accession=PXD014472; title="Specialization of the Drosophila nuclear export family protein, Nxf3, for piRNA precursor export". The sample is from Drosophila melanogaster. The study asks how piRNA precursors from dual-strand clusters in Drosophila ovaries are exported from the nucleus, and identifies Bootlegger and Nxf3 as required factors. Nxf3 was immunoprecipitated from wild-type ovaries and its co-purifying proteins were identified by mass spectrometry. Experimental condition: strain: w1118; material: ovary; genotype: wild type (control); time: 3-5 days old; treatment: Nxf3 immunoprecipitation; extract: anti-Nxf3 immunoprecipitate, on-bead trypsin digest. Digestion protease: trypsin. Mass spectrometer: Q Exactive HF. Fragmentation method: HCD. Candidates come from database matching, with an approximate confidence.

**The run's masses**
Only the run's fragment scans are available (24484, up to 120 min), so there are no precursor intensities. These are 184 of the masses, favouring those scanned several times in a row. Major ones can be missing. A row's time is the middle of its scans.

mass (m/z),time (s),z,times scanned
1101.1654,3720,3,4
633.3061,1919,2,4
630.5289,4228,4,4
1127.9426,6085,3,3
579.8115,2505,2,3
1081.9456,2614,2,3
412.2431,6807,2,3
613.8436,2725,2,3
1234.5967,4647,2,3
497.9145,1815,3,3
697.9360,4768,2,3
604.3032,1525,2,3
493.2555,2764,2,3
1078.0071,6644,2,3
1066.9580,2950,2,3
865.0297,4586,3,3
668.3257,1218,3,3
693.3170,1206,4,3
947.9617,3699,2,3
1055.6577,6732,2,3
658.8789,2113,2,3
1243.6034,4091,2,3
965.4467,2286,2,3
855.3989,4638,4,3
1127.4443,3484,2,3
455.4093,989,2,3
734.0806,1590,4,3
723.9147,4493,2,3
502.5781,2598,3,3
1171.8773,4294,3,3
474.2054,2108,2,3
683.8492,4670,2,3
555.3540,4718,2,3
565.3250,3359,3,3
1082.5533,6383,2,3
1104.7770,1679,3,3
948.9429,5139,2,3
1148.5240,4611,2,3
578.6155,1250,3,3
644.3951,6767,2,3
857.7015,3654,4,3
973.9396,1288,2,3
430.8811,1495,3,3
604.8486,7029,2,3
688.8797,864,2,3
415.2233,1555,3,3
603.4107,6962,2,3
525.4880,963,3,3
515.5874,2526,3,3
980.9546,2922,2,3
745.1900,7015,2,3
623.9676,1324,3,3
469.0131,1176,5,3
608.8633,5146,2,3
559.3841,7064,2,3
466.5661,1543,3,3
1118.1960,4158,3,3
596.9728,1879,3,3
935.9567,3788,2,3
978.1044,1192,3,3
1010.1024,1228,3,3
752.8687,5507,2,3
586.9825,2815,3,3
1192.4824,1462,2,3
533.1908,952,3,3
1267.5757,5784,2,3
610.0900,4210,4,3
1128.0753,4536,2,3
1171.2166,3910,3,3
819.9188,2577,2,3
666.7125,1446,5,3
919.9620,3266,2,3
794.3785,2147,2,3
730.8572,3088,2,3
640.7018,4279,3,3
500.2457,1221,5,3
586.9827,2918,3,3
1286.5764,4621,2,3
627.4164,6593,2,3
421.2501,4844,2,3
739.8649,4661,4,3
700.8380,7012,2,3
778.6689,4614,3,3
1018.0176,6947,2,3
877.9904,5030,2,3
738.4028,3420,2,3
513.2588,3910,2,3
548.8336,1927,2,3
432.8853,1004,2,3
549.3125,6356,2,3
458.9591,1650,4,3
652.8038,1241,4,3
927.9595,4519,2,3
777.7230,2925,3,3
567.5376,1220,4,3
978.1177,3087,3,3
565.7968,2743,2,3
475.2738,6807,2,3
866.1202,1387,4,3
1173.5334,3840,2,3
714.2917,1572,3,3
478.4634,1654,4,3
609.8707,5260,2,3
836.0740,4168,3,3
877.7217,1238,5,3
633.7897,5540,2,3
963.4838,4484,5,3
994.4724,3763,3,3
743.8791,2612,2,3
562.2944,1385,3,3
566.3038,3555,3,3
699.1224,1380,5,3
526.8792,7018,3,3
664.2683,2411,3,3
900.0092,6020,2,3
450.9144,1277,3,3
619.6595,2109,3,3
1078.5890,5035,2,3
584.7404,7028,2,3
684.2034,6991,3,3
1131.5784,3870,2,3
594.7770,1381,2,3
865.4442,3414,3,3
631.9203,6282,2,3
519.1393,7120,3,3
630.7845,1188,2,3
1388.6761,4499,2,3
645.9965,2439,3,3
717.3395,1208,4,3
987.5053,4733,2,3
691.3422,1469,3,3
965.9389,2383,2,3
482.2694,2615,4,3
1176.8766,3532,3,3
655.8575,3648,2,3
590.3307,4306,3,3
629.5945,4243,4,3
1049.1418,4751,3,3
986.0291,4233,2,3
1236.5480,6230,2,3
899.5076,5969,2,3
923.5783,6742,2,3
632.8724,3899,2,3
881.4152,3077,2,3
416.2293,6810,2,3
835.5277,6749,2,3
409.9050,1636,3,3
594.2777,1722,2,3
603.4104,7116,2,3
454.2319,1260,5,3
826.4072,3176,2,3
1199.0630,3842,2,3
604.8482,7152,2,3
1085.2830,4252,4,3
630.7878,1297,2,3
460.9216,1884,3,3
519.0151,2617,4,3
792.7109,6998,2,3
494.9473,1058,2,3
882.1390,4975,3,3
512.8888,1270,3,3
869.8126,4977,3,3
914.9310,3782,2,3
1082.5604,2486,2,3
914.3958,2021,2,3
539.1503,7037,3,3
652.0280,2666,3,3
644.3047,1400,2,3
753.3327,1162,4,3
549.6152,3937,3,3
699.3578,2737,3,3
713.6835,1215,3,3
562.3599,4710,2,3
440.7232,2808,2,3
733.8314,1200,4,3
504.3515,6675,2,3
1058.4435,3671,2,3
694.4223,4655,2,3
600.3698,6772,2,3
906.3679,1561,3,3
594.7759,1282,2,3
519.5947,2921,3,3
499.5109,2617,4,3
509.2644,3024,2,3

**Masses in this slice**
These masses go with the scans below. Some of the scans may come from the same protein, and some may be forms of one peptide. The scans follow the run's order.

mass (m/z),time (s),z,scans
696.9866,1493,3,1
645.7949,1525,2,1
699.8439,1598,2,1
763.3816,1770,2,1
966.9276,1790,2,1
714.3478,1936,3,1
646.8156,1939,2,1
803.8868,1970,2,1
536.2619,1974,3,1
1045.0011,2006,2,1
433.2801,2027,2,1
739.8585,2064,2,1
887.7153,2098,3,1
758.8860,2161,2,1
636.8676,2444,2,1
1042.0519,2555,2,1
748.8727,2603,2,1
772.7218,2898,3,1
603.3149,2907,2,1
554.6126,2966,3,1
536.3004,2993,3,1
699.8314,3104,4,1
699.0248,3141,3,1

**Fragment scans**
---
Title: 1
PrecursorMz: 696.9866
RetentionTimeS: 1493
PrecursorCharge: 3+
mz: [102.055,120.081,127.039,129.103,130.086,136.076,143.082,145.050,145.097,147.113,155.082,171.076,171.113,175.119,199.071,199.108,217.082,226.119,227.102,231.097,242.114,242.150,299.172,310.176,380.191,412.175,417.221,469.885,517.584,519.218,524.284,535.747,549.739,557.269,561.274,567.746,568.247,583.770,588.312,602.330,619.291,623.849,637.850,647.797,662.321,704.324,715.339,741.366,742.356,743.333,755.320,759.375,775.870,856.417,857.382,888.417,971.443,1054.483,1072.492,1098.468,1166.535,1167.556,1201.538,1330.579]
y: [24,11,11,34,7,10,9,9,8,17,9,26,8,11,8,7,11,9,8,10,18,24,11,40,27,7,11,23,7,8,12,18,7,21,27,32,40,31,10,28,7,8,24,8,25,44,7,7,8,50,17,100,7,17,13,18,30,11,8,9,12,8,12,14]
First choice: REVGDGELDTEEPTGSGGQR (99%)
Source protein: EG:133E12.4 protein (east, O46048)
Interpreted peaks: immonium E (102.055), y1 (175.119), y8^2 (380.191), y4 (417.221), b5 (557.269), y6 (561.274), y7 (662.321), a7 (715.339), y8-H2O (741.366), b7 (743.333), y8 (759.375), b8 (856.417), y9 (888.417), b9 (971.443), b10-H2O (1054.483), b10 (1072.492), b11 (1201.538), b12 (1330.579)

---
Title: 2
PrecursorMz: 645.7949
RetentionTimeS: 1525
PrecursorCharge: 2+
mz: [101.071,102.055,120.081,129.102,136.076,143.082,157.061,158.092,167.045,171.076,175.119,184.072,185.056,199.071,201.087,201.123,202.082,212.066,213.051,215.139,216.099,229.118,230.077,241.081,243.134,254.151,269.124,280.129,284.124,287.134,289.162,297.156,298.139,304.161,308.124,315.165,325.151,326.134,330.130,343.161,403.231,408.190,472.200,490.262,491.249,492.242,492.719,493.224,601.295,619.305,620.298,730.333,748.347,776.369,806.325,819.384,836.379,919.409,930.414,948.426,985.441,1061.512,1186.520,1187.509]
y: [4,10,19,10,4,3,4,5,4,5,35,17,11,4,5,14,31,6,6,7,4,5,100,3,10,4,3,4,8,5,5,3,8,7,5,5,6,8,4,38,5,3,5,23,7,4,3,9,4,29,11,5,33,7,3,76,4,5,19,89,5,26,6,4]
First choice: NDIEAEESVER (99%)
Source protein: EG:133E12.4 protein (east, O46048)
Interpreted peaks: immonium E (102.055), y1-NH3 (158.092), y1 (175.119), internal EA (201.087), internal DI-CO (201.123), a2 (202.082), b2-H2O (212.066), b2-NH3 (213.051), internal IE-CO (215.139), internal DI (229.118), b2 (230.077), internal IE (243.134), y2-NH3 (287.134), y2 (304.161), a3 (315.165), b3-H2O (325.151), b3-NH3 (326.134), internal EAE (330.130), b3 (343.161), y3 (403.231), b4 (472.200), y4 (490.262), y5-H2O (601.295), y5 (619.305), y6-H2O (730.333), y6 (748.347), y7 (819.384), y8-H2O (930.414), y8 (948.426), y9 (1061.512)

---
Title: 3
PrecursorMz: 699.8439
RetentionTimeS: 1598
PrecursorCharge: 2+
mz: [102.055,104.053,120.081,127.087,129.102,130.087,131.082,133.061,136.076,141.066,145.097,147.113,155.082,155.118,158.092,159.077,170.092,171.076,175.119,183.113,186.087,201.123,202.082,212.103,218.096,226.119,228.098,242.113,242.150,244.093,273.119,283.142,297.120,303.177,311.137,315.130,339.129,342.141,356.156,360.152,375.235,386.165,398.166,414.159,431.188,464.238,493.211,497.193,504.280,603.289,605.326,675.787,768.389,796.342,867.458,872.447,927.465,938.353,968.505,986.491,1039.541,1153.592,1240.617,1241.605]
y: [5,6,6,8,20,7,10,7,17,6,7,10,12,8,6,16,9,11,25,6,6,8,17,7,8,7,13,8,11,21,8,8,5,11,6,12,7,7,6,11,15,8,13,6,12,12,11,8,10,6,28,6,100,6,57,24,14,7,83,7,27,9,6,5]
First choice: ASSNATVYTETVR (99%)
Source protein: EG:133E12.4 protein (east, O46048)
Interpreted peaks: immonium E (102.055), a2 (131.082), immonium Y (136.076), b2-H2O (141.066), y1-NH3 (158.092), b2 (159.077), y1 (175.119), internal TV-H2O (183.113), internal NA (186.087), internal TV (201.123), internal SN (202.082), b3-H2O (228.098), internal SNA (273.119), b4-H2O (342.141), b4 (360.152), y3 (375.235), b5-NH3 (414.159), b5 (431.188), y4 (504.280), y5 (605.326), y6 (768.389), y7 (867.458), y8 (968.505), y9 (1039.541), y10 (1153.592), y11 (1240.617)

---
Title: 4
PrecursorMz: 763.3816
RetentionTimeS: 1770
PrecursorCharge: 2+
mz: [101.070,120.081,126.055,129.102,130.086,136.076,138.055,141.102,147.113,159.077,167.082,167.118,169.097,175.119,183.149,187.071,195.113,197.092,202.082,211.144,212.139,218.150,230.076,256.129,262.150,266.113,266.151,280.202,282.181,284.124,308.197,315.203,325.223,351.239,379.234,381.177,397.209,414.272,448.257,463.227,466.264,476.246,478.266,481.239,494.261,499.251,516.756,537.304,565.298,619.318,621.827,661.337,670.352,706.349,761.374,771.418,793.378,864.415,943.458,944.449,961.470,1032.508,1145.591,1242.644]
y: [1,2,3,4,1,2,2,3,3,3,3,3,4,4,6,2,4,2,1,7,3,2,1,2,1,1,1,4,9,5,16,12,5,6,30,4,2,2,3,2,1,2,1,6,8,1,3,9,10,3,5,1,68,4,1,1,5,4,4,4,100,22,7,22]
First choice: DAPPLAPASSGVSNSR (99%)
Source protein: EG:133E12.4 protein (east, O46048)
Interpreted peaks: internal AP-CO (141.102), a2 (159.077), internal PP-CO (167.118), internal AP (169.097), y1 (175.119), internal PL-CO (183.149), b2 (187.071), internal PP (195.113), internal SN (202.082), internal PL (211.144), a3 (256.129), y2 (262.150), b3-H2O (266.113), internal APP (266.151), internal PLA (282.181), b3 (284.124), internal PPL (308.197), internal APPL (379.234), b4 (381.177), y4 (463.227), a5 (466.264), b5-H2O (476.246), y10^2 (481.239), b5 (494.261), internal PASSGV (499.251), y11^2 (516.756), a6 (537.304), b6 (565.298), y6 (619.318), y13^2 (621.827), y14^2 (670.352), y7 (706.349), y8 (793.378), y9 (864.415), y10-H2O (943.458), y10-NH3 (944.449), y10 (961.470), y11 (1032.508), y12 (1145.591), y13 (1242.644)

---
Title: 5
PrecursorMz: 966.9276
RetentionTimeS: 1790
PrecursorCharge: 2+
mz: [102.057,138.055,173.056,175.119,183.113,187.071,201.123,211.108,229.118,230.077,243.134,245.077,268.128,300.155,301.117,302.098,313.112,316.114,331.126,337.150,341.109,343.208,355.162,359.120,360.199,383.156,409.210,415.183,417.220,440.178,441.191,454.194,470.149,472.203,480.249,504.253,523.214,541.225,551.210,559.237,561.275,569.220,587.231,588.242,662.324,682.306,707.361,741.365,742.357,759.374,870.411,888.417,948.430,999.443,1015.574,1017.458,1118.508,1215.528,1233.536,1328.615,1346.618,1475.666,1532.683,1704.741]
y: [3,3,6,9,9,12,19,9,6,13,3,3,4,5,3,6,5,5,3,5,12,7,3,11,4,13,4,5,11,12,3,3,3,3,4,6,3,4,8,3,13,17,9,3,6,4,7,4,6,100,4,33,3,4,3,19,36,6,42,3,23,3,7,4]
Against scan 1, the neutral mass is about 156.10 Da lighter. Recurring here: that scan's y1, y4, y6, y7, y8 and y9. Shifted by that mass: scan 1's b7 to 587.231 (b6 here).
First choice: EVGDGELDTEEPTGSGGQR (99%)
Source protein: EG:133E12.4 protein (east, O46048)
Interpreted peaks: a1 (102.057), internal GD (173.056), y1 (175.119), internal GE (187.071), a2 (201.123), b2-H2O (211.108), b2 (229.118), internal GDG (230.077), internal EL (243.134), b3-H2O (268.128), internal GEL (300.155), internal DGE (302.098), internal GDGE (359.120), y3 (360.199), b4-H2O (383.156), internal DGEL (415.183), y4 (417.220), b5-H2O (440.178), y5 (504.253), a6 (559.237), y6 (561.275), b6-H2O (569.220), b6 (587.231), y7 (662.324), b7-H2O (682.306), y8-H2O (741.365), y8 (759.374), y9-H2O (870.411), y9 (888.417), y10-H2O (999.443), y10 (1017.458), y11 (1118.508), y12-H2O (1215.528), y12 (1233.536), y13-H2O (1328.615), y13 (1346.618), y14 (1475.666), y15 (1532.683), y17 (1704.741)

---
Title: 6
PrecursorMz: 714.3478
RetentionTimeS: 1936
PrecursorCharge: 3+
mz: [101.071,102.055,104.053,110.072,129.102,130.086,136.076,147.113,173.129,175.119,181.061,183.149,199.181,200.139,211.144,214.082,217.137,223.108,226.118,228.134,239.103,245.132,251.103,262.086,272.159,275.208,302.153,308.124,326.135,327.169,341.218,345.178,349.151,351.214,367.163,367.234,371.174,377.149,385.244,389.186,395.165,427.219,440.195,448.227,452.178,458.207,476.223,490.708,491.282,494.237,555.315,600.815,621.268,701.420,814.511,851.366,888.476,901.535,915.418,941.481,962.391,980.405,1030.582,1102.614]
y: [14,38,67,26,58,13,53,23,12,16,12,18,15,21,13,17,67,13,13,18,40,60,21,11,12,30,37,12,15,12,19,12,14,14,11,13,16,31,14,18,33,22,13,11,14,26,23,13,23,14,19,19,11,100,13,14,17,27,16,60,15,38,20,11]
First choice: EQHVADGNEMESLPITDKK (99%)
Source protein: EG:133E12.4 protein (east, O46048)
Interpreted peaks: immonium Q (101.071), a1 (102.055), immonium M (104.053), immonium H (110.072), y1-H2O (129.102), y1-NH3 (130.086), y1 (147.113), y2 (275.208), internal TDK-H2O (327.169), internal TDK (345.178), y6^2 (351.214), b3 (395.165), internal ESLP (427.219), b4-H2O (476.223), b9^2 (490.708), y4 (491.282), b4 (494.237), internal PITDK (555.315), y6 (701.420), y7 (814.511), b8 (851.366), y8 (901.535), b9-H2O (962.391), b9 (980.405), y9 (1030.582)

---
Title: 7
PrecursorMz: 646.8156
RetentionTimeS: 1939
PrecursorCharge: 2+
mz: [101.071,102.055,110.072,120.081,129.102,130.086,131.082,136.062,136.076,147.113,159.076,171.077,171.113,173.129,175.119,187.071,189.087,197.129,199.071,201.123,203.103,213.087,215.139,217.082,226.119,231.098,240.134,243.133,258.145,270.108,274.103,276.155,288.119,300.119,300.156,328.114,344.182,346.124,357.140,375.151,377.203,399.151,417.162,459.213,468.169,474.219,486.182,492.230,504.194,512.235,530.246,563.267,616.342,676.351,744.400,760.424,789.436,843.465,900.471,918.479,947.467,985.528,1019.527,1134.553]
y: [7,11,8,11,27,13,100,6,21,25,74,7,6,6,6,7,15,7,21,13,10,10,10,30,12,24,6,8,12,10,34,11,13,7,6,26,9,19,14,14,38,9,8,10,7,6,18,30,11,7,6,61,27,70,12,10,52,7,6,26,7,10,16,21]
First choice: SADTEIIADTEK (99%)
Source protein: EG:133E12.4 protein (east, O46048)
Interpreted peaks: immonium E (102.055), y1-H2O (129.102), y1-NH3 (130.086), a2 (131.082), y1 (147.113), b2 (159.076), internal AD (187.071), internal DT-CO (189.087), internal DT-H2O (199.071), internal TE-CO (203.103), internal TE-H2O (213.087), internal EI-CO (215.139), internal DT (217.082), internal TE (231.098), internal EI (243.133), y2-H2O (258.145), internal ADT-H2O (270.108), b3 (274.103), y2 (276.155), internal ADT (288.119), internal IAD (300.156), internal DTE-H2O (328.114), internal TEI (344.182), internal DTE (346.124), b4-H2O (357.140), b4 (375.151), y3 (377.203), internal ADTE (417.162), y4-H2O (474.219), b5-H2O (486.182), y4 (492.230), b5 (504.194), y5 (563.267), y6 (676.351), y7 (789.436), y8-H2O (900.471), y8 (918.479), y9 (1019.527), y10 (1134.553)
Likely also present: KVTTTASAPQLVQPVASSR (3+), giving y1 (175.119), y6 (616.342), y7 (744.400), b8 (760.424), y8 (843.465), b10 (985.528)

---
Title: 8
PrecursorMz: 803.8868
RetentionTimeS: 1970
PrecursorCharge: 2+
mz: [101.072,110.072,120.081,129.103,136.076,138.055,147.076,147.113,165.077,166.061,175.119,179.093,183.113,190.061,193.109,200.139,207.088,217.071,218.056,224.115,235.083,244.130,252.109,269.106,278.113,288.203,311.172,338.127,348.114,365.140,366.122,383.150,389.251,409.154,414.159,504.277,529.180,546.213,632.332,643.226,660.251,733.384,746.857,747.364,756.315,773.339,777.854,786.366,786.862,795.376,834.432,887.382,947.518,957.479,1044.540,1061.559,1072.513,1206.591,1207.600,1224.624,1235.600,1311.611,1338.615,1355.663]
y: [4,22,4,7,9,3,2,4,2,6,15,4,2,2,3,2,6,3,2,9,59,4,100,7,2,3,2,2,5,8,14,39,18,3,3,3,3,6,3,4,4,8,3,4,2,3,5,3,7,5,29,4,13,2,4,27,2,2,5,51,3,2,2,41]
First choice: NHMYNITTQDTIR (99%)
Source protein: EG:133E12.4 protein (east, O46048)
Interpreted peaks: immonium Q (101.072), immonium H (110.072), immonium Y (136.076), y1 (175.119), a2 (224.115), b2-NH3 (235.083), b2 (252.109), internal HM (269.106), internal YN (278.113), y2 (288.203), b3-H2O (365.140), b3-NH3 (366.122), b3 (383.150), y3 (389.251), internal MYN (409.154), y4 (504.277), b4 (546.213), y5 (632.332), b5-NH3 (643.226), b5 (660.251), y6 (733.384), y12^2 (746.857), y12^2 isotope (747.364), b6-NH3 (756.315), b6 (773.339), prec-NH3^2 (795.376), y7 (834.432), y8 (947.518), y9-NH3 (1044.540), y9 (1061.559), y10-NH3 (1207.600), y10 (1224.624), y11 (1355.663)

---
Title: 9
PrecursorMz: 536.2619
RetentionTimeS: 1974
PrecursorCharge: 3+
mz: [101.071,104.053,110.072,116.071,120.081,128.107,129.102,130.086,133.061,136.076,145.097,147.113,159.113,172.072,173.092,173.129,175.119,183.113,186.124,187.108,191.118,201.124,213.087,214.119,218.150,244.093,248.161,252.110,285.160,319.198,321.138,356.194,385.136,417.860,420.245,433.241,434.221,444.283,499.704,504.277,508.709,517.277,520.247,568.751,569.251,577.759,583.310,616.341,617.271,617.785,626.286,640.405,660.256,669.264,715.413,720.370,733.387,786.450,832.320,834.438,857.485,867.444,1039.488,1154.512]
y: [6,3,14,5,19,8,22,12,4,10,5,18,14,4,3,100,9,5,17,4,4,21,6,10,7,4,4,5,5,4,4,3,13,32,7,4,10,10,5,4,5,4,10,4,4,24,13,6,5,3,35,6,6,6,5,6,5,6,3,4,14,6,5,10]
Same neutral mass as scan 8, in a different charge state and at about the same time. The peaks in common include that scan's b2, b5, y1, y4, y6 and y7.
First choice: NHMYNITTQDTIR (90%)
Source protein: EG:133E12.4 protein (east, O46048)
Interpreted peaks: immonium Q (101.071), immonium M (104.053), immonium H (110.072), immonium Y (136.076), y1 (175.119), y3-H2O^2 (186.124), b2 (252.110), y4 (504.277), b5 (660.256), y6 (733.387), y7 (834.438)

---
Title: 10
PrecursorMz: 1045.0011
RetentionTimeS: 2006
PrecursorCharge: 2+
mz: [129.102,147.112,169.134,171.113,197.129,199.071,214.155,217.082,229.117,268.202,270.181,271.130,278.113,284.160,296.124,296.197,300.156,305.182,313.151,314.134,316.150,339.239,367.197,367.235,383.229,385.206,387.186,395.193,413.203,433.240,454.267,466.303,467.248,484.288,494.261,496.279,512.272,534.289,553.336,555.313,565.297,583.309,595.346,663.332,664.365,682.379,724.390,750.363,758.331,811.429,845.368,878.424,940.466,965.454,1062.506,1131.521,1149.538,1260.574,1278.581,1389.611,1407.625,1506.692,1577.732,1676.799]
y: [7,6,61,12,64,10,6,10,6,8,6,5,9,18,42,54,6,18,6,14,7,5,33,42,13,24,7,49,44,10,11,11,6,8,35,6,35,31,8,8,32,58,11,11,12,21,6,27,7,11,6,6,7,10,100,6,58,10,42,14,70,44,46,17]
First choice: ESPVVAVEESPSQSETQSAK (99%)
Source protein: EG:133E12.4 protein (east, O46048)
Interpreted peaks: y1-H2O (129.102), y1 (147.112), internal PV-CO (169.134), internal VA (171.113), internal PV (197.129), b2-H2O (199.071), b2 (217.082), internal VE (229.117), internal VVA (270.181), internal SPV (284.160), b3-H2O (296.124), internal PVV (296.197), internal AVE (300.156), y3 (305.182), internal PSQ (313.151), b3 (314.134), internal PVVA (367.235), internal SPVV (383.229), a4 (385.206), b4-H2O (395.193), b4 (413.203), y4 (433.240), internal PVVAV (466.303), b5-H2O (494.261), b5 (512.272), y5 (534.289), a6 (555.313), b6-H2O (565.297), b6 (583.309), internal PVVAVE (595.346), y6 (663.332), b7-H2O (664.365), b7 (682.379), y7 (750.363), y8 (878.424), b9 (940.466), y9 (965.454), y10 (1062.506), y11-H2O (1131.521), y11 (1149.538), y12-H2O (1260.574), y12 (1278.581), y13-H2O (1389.611), y13 (1407.625), y14 (1506.692), y15 (1577.732), y16 (1676.799)

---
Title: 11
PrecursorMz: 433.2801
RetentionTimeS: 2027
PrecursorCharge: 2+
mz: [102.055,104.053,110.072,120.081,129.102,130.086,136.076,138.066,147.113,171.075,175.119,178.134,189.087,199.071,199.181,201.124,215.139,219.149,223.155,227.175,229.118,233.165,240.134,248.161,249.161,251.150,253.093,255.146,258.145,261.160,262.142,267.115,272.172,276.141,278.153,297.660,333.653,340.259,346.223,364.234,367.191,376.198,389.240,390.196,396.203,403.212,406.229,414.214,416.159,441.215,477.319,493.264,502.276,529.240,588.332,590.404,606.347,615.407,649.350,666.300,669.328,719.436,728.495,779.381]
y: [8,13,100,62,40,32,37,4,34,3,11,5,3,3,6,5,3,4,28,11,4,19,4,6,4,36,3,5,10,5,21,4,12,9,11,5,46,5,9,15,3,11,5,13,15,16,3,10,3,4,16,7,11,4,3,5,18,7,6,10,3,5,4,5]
First choice: HLILLEK (99%)
Source protein: EG:133E12.4 protein (east, O46048)
Interpreted peaks: immonium E (102.055), immonium H (110.072), y1-H2O (129.102), y1-NH3 (130.086), y1 (147.113), a2 (223.155), b2 (251.150), y2-H2O (258.145), internal LIL (340.259), b3-H2O (346.223), b3 (364.234), y3 (389.240), b4 (477.319), b5 (590.404), y5 (615.407), y6 (728.495)

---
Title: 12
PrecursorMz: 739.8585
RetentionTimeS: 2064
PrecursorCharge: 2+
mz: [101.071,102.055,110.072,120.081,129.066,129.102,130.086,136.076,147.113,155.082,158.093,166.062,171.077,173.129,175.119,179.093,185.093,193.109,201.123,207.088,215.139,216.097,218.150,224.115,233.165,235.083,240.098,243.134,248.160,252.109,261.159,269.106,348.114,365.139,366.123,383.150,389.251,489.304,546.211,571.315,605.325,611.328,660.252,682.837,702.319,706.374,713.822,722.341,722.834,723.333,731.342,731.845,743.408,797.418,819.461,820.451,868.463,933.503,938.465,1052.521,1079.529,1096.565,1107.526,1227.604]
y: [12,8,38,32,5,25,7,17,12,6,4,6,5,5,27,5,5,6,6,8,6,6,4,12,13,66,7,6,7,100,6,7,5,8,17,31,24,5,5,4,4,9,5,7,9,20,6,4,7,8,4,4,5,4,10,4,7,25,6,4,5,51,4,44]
First choice: NHMYNITTDTIR (99%)
Source protein: a variant or close relative of EG:133E12.4 protein (east, O46048)
Interpreted peaks: immonium H (110.072), immonium Y (136.076), y1-NH3 (158.093), y1 (175.119), internal IT (215.139), a2 (224.115), b2-NH3 (235.083), b2 (252.109), internal HM (269.106), b3-H2O (365.139), b3-NH3 (366.123), b3 (383.150), y3 (389.251), b4 (546.211), y5 (605.325), b5 (660.252), y11^2 (682.837), y6 (706.374), prec-NH3^2 (731.342), prec-NH3^2 isotope (731.845), y7 (819.461), y8 (933.503), y9-NH3 (1079.529), y9 (1096.565), y10 (1227.604)

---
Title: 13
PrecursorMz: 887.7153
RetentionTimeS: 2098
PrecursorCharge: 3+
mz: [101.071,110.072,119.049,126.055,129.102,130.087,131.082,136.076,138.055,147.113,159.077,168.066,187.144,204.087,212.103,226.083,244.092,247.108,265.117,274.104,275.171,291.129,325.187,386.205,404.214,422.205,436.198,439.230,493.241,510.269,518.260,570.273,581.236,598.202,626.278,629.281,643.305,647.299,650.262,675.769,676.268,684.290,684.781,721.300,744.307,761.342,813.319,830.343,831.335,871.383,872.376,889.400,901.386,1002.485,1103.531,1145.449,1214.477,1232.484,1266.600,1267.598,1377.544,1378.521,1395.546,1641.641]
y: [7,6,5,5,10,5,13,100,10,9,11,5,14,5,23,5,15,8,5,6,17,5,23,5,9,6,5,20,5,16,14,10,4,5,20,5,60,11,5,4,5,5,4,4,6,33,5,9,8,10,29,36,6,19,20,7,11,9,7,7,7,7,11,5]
First choice: SADQYGAHAEDSYYTIQNENEGAK (99%)
Source protein: EG:133E12.4 protein (east, O46048)
Interpreted peaks: immonium Q (101.071), immonium H (110.072), y1-H2O (129.102), y1-NH3 (130.087), a2 (131.082), immonium Y (136.076), y1 (147.113), b2 (159.077), internal DQ (244.092), internal YT-H2O (247.108), internal YT (265.117), b3 (274.104), y3 (275.171), y4-H2O (386.205), y4 (404.214), y8-H2O^2 (436.198), y5 (518.260), y6 (647.299), y7 (761.342), b8-NH3 (813.319), b8 (830.343), y8-H2O (871.383), y8-NH3 (872.376), y8 (889.400), b9 (901.386), y9 (1002.485), y10 (1103.531), b11 (1145.449), b12-H2O (1214.477), b12 (1232.484), y11 (1266.600), y11 isotope (1267.598), b13-H2O (1377.544), b13-NH3 (1378.521), b13 (1395.546), b15-H2O (1641.641)

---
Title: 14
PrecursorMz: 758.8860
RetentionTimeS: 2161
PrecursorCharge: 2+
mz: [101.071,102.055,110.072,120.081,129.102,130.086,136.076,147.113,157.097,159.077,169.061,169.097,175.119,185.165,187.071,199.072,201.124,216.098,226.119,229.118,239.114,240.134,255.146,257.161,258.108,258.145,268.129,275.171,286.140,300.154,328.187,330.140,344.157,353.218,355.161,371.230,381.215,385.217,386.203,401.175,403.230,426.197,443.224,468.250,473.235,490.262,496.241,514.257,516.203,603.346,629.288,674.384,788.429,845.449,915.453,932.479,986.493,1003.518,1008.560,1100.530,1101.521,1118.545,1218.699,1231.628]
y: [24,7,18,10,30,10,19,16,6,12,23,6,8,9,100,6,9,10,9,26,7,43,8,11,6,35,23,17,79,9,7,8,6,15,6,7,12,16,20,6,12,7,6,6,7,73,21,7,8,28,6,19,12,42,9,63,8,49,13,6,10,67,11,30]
First choice: EGVLDASGNALSQQK (99%)
Source protein: EG:133E12.4 protein (east, O46048)
Interpreted peaks: immonium Q (101.071), a1 (102.055), y1-H2O (129.102), y1-NH3 (130.086), y1 (147.113), internal GV (157.097), a2 (159.077), b2-H2O (169.061), b2 (187.071), internal LS (201.124), internal SQ (216.098), internal LD (229.118), y2-H2O (257.161), a3 (258.145), b3-H2O (268.129), y2 (275.171), b3 (286.140), internal LDA (300.154), internal VLD (328.187), internal ASGN (330.140), internal SQQ (344.157), b4-H2O (381.215), y3-H2O (385.217), y3-NH3 (386.203), y3 (403.230), y4-NH3 (473.235), y4 (490.262), b5-H2O (496.241), b5 (514.257), y5 (603.346), y6 (674.384), y7 (788.429), y8 (845.449), y9-NH3 (915.453), y9 (932.479), y10-NH3 (986.493), y10 (1003.518), y11-H2O (1100.530), y11-NH3 (1101.521), y11 (1118.545), y12 (1231.628)

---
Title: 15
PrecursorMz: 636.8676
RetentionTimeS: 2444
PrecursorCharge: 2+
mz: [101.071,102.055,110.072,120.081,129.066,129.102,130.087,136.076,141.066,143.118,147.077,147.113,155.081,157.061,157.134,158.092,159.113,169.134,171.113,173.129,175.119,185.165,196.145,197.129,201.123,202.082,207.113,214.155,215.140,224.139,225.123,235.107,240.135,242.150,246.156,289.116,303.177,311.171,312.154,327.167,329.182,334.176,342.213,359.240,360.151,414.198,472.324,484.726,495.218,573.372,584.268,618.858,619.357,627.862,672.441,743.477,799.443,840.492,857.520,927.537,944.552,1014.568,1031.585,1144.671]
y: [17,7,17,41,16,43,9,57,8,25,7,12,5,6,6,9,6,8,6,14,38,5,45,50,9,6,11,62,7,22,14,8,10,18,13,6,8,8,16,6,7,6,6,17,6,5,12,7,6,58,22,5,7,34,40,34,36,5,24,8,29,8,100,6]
First choice: QLSSNAVTIIAR (99%)
Source protein: EG:133E12.4 protein (east, O46048)
Interpreted peaks: a1 (101.071), internal AV-CO (143.118), y1-NH3 (158.092), internal AV (171.113), internal LS-CO (173.129), y1 (175.119), internal TI-H2O (197.129), internal LS (201.123), internal SN (202.082), a2 (214.155), internal TI (215.140), b2-H2O (224.139), b2-NH3 (225.123), b2 (242.150), y2 (246.156), internal SSN (289.116), b3-H2O (311.171), b3-NH3 (312.154), b3 (329.182), y3-NH3 (342.213), y3 (359.240), internal SSNA (360.151), y4 (472.324), y5 (573.372), b6-NH3 (584.268), prec-H2O^2 (627.862), y6 (672.441), y7 (743.477), y8-NH3 (840.492), y8 (857.520), y9 (944.552), y10 (1031.585), y11 (1144.671)

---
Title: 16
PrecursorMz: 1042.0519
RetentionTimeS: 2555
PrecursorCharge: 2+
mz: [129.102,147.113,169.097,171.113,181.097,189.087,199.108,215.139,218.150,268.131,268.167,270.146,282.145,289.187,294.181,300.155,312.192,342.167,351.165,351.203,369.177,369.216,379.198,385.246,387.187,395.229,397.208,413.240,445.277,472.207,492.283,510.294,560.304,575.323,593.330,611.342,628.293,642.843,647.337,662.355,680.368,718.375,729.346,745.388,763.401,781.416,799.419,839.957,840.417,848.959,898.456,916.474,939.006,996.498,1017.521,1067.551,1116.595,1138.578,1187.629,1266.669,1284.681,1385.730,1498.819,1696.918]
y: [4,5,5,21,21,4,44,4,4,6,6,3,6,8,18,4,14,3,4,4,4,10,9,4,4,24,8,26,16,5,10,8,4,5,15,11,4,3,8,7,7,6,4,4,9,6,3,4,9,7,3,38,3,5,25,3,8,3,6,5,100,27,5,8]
First choice: STPTPTLTPAVTPTASDGVAAK (99%)
Source protein: EG:133E12.4 protein (east, O46048)
Interpreted peaks: y1-H2O (129.102), y1 (147.113), internal PA (169.097), internal AV (171.113), internal TP-H2O (181.097), b2 (189.087), internal TP (199.108), internal TL (215.139), y2 (218.150), b3-H2O (268.131), internal PAV (268.167), internal TPA (270.146), internal TPT-H2O (282.145), y3 (289.187), internal PTL-H2O (294.181), internal TPT (300.155), internal PTL (312.192), b4-H2O (369.177), internal TPAV (369.216), b4 (387.187), internal TPTP (397.208), internal TPTL (413.240), y5 (445.277), internal PTASD (472.207), internal PTPTL (510.294), y6 (560.304), internal PTPTLT (611.342), y14^2 (642.843), y7 (647.337), b7-H2O (680.368), y8 (718.375), b8-H2O (781.416), b8 (799.419), y18-H2O^2 (839.957), y18^2 (848.959), y10-H2O (898.456), y10 (916.474), y20-H2O^2 (939.006), y11 (1017.521), y12 (1116.595), y13 (1187.629), y14-H2O (1266.669), y14 (1284.681), y15 (1385.730), y16 (1498.819), y18 (1696.918)

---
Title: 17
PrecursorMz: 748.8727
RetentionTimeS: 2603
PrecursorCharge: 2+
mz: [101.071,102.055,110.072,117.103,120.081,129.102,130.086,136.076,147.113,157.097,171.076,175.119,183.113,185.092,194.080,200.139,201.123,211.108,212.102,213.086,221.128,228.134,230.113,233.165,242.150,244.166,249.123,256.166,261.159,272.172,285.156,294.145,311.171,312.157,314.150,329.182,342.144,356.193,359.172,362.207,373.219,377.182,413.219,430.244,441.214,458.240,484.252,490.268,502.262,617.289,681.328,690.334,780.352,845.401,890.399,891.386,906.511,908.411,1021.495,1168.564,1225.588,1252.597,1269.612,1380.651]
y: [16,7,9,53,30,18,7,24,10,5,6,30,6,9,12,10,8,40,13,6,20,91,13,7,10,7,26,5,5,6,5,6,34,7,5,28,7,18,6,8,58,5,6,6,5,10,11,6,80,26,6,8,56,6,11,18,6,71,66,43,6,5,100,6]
First choice: VQTFLQYDEPTR (99%)
Source protein: EG:133E12.4 protein (east, O46048)
Interpreted peaks: immonium Q (101.071), immonium E (102.055), immonium F (120.081), immonium Y (136.076), y1 (175.119), a2 (200.139), b2-NH3 (211.108), internal QT-H2O (212.102), internal TF-CO (221.128), b2 (228.134), internal QT (230.113), internal FL-CO (233.165), internal LQ (242.150), internal TF (249.123), internal FL (261.159), b3-H2O (311.171), b3-NH3 (312.157), b3 (329.182), y3-NH3 (356.193), internal QTF-H2O (359.172), internal TFL (362.207), y3 (373.219), internal QTF (377.182), b4-H2O (458.240), y4-H2O (484.252), internal QTFL (490.268), y4 (502.262), y5 (617.289), y11-H2O^2 (690.334), y6 (780.352), y7-H2O (890.399), y7-NH3 (891.386), y7 (908.411), y8 (1021.495), y9 (1168.564), y10 (1269.612), y11-NH3 (1380.651)

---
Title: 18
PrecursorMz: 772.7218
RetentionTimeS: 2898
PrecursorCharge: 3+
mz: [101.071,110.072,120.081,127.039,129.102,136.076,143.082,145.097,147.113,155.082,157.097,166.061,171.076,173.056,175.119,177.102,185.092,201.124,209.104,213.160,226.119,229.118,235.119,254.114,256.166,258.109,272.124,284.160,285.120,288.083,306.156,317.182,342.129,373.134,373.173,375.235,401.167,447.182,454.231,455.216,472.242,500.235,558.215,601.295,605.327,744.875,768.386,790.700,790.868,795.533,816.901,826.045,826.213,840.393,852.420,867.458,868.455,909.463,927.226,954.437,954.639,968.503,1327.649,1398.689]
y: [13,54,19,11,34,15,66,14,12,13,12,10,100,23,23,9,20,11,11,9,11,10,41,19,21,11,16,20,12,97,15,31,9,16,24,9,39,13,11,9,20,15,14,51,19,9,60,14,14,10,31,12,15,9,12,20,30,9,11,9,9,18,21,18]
Compared with scan 3, the neutral mass is about 917.47 Da heavier. The peaks in common include that scan's y1, y3, y5, y6, y7 and y8.
First choice: N[Deamidated]GDLVLAPHASSNATVYTETVR (98%)
Source protein: EG:133E12.4 protein (east, O46048)
Interpreted peaks: immonium H (110.072), immonium Y (136.076), b2 (173.056), y1 (175.119), b3 (288.083), internal APH (306.156), a4 (373.173), y3 (375.235), b4 (401.167), a5 (472.242), b5 (500.235), y5 (605.327), y6 (768.386), y15^2 (816.901), y16^2 (852.420), y7 (867.458), y8 (968.503), y12 (1327.649), y13 (1398.689)

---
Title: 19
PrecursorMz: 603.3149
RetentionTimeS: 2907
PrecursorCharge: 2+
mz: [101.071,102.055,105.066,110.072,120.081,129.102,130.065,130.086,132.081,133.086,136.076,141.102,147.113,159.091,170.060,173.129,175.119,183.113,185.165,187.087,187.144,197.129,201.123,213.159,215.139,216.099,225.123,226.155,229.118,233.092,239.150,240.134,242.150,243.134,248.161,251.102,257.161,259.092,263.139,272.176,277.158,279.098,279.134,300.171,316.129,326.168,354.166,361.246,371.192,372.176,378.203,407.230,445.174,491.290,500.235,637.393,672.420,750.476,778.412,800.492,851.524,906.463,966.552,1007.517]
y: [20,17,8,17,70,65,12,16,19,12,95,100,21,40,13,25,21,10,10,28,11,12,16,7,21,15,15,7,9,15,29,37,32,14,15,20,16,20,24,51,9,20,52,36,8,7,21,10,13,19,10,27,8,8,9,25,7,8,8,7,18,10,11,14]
First choice: unidentified

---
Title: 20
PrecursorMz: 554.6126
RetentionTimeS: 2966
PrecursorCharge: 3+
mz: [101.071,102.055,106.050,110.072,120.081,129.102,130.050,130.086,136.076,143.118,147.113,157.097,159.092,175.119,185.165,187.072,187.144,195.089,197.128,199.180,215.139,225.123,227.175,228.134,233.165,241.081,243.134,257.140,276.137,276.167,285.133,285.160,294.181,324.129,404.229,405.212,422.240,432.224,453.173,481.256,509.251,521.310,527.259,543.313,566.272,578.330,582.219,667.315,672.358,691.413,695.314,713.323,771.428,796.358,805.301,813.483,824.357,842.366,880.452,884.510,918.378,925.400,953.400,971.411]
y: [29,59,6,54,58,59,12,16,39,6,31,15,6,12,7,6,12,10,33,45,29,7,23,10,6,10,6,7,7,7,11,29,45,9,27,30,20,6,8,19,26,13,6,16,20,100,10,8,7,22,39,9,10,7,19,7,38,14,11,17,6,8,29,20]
First choice: ELFHGEEELGVQFK (99%)
Source protein: EG:133E12.4 protein (east, O46048)
Interpreted peaks: immonium Q (101.071), a1 (102.055), immonium H (110.072), immonium F (120.081), y1-H2O (129.102), y1-NH3 (130.086), y1 (147.113), internal GV (157.097), internal GE (187.072), internal HG (195.089), a2 (215.139), b2-H2O (225.123), internal VQ (228.134), b2 (243.134), internal FH-CO (257.140), internal FH (285.133), y2 (294.181), internal HGE (324.129), y3-H2O (404.229), y3-NH3 (405.212), y3 (422.240), internal GVQF (432.224), internal HGEE (453.173), b4-H2O (509.251), y4 (521.310), b4 (527.259), b5-H2O (566.272), y5 (578.330), y6 (691.413), b6-H2O (695.314), b6 (713.323), b7-H2O (824.357), b7 (842.366), b8-H2O (953.400), b8 (971.411)

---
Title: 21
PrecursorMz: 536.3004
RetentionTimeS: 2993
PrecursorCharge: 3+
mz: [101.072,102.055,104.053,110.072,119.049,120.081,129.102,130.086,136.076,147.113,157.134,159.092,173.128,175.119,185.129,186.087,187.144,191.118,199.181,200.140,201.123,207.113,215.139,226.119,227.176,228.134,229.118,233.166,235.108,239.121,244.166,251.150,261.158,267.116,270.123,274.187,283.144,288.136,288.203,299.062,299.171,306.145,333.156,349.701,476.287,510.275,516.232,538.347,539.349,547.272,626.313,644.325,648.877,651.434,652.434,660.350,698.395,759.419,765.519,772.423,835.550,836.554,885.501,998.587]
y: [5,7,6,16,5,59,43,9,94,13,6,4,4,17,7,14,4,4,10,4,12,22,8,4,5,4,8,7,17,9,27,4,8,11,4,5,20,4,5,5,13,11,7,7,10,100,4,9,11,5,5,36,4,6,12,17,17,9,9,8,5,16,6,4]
First choice: YFANLLIKPPDSTK (99%)
Source protein: EG:133E12.4 protein (east, O46048)
Interpreted peaks: immonium F (120.081), y1-H2O (129.102), y1-NH3 (130.086), immonium Y (136.076), y1 (147.113), a2 (283.144), internal ANL (299.171), internal FAN (333.156), y5 (547.272), y6-H2O (626.313), y6 (644.325), y12^2 (648.877), y7 (772.423), y8 (885.501), y9 (998.587)

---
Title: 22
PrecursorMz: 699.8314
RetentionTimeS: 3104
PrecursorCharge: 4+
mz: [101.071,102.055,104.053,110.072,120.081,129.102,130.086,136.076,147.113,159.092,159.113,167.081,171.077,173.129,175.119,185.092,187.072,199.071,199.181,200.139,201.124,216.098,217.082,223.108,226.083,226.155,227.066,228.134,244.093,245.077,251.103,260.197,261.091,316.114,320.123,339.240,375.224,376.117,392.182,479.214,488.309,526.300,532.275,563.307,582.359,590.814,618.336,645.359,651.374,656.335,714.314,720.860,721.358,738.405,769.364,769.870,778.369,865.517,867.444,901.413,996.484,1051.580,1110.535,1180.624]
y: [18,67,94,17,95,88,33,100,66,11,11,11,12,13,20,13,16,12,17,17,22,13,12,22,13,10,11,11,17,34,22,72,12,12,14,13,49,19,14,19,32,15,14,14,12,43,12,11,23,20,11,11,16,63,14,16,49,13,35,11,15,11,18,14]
First choice: KPLKDPSVADEMEDMNEESYIDIK (99%)
Source protein: EG:133E12.4 protein (east, O46048)
Interpreted peaks: immonium E (102.055), immonium M (104.053), y1-H2O (129.102), y1-NH3 (130.086), immonium Y (136.076), y1 (147.113), internal PS-H2O (167.081), internal PS (185.092), internal AD (187.072), internal ES-H2O (199.071), internal NE-CO (216.098), internal ES (217.082), internal SY-CO (223.108), internal NE-H2O (226.083), b2 (226.155), internal DE-H2O (227.066), internal NE (244.093), internal DE (245.077), internal SY (251.103), y2 (260.197), internal EM (261.091), internal ADE (316.114), b3 (339.240), y3 (375.224), internal DEM (376.117), internal YID (392.182), internal SYID (479.214), y4 (488.309), b5 (582.359), b11^2 (590.814), y5 (651.374), b12^2 (656.335), b13^2 (720.860), b13^2 isotope (721.358), y6 (738.405), b14-H2O^2 (769.364), b14-H2O^2 isotope (769.870), b14^2 (778.369), b8 (865.517), y7 (867.444), y8 (996.484), b10 (1051.580), y9 (1110.535), b11 (1180.624)

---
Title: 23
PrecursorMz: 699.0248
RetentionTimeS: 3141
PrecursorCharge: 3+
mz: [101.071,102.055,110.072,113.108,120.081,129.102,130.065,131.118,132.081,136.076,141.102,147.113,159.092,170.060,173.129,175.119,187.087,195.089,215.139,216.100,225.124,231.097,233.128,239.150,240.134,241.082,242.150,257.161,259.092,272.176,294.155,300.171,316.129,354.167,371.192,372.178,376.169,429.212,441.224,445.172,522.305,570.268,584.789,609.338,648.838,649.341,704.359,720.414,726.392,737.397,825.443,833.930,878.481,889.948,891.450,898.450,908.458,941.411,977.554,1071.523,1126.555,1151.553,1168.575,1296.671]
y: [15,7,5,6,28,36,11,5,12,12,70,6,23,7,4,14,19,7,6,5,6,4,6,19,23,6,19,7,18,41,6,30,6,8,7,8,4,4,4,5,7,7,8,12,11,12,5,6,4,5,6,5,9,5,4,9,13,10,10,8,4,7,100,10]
First choice: LWEELQKPYGNQSSFLR (98%)
Source protein: EG:133E12.4 protein (east, O46048)
Interpreted peaks: immonium Q (101.071), immonium E (102.055), immonium F (120.081), immonium Y (136.076), immonium W (159.092), y1 (175.119), internal EE-CO (231.097), internal EE-H2O (241.082), internal LQ (242.150), internal QK (257.161), internal EE (259.092), a2 (272.176), b2 (300.171), internal WE (316.129), internal EEL-H2O (354.167), internal ELQ (371.192), internal EEL (372.178), b3 (429.212), internal WEE (445.172), y4 (522.305), y10^2 (584.789), y5 (609.338), y11^2 (648.838), y11^2 isotope (649.341), y12-NH3^2 (704.359), y6 (737.397), y14^2 (833.930), y15-NH3^2 (889.948), y15^2 (898.450), y8 (908.458), y9 (1071.523), y10-NH3 (1151.553), y10 (1168.575), y11 (1296.671)

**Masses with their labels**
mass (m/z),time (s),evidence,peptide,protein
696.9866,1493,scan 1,REVGDGELDTEEPTGSGGQR,east
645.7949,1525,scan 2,NDIEAEESVER,east
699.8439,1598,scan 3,ASSNATVYTETVR,east
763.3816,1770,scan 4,DAPPLAPASSGVSNSR,east
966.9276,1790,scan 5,EVGDGELDTEEPTGSGGQR,east
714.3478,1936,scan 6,EQHVADGNEMESLPITDKK,east
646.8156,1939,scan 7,SADTEIIADTEK,east
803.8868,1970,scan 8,NHMYNITTQDTIR,east
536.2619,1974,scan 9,NHMYNITTQDTIR,east
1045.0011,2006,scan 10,ESPVVAVEESPSQSETQSAK,east
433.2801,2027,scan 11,HLILLEK,east
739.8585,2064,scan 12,NHMYNITTDTIR,a variant or close relative of east
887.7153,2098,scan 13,SADQYGAHAEDSYYTIQNENEGAK,east
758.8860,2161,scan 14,EGVLDASGNALSQQK,east
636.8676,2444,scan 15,QLSSNAVTIIAR,east
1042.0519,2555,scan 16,STPTPTLTPAVTPTASDGVAAK,east
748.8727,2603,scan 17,VQTFLQYDEPTR,east
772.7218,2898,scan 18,N[Deamidated]GDLVLAPHASSNATVYTETVR,east
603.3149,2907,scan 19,no label,-
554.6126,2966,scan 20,ELFHGEEELGVQFK,east
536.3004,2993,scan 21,YFANLLIKPPDSTK,east
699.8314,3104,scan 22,KPLKDPSVADEMEDMNEESYIDIK,east
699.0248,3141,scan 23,LWEELQKPYGNQSSFLR,east

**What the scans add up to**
- Scans 1, 2, 3, 4, 5, 6, 7, 8, 9, 10, 11, 12, 13, 14, 15, 16, 17, 18, 20, 21, 22 and 23: 21 peptides of EG:133E12.4 protein (east, O46048) or of its close relatives.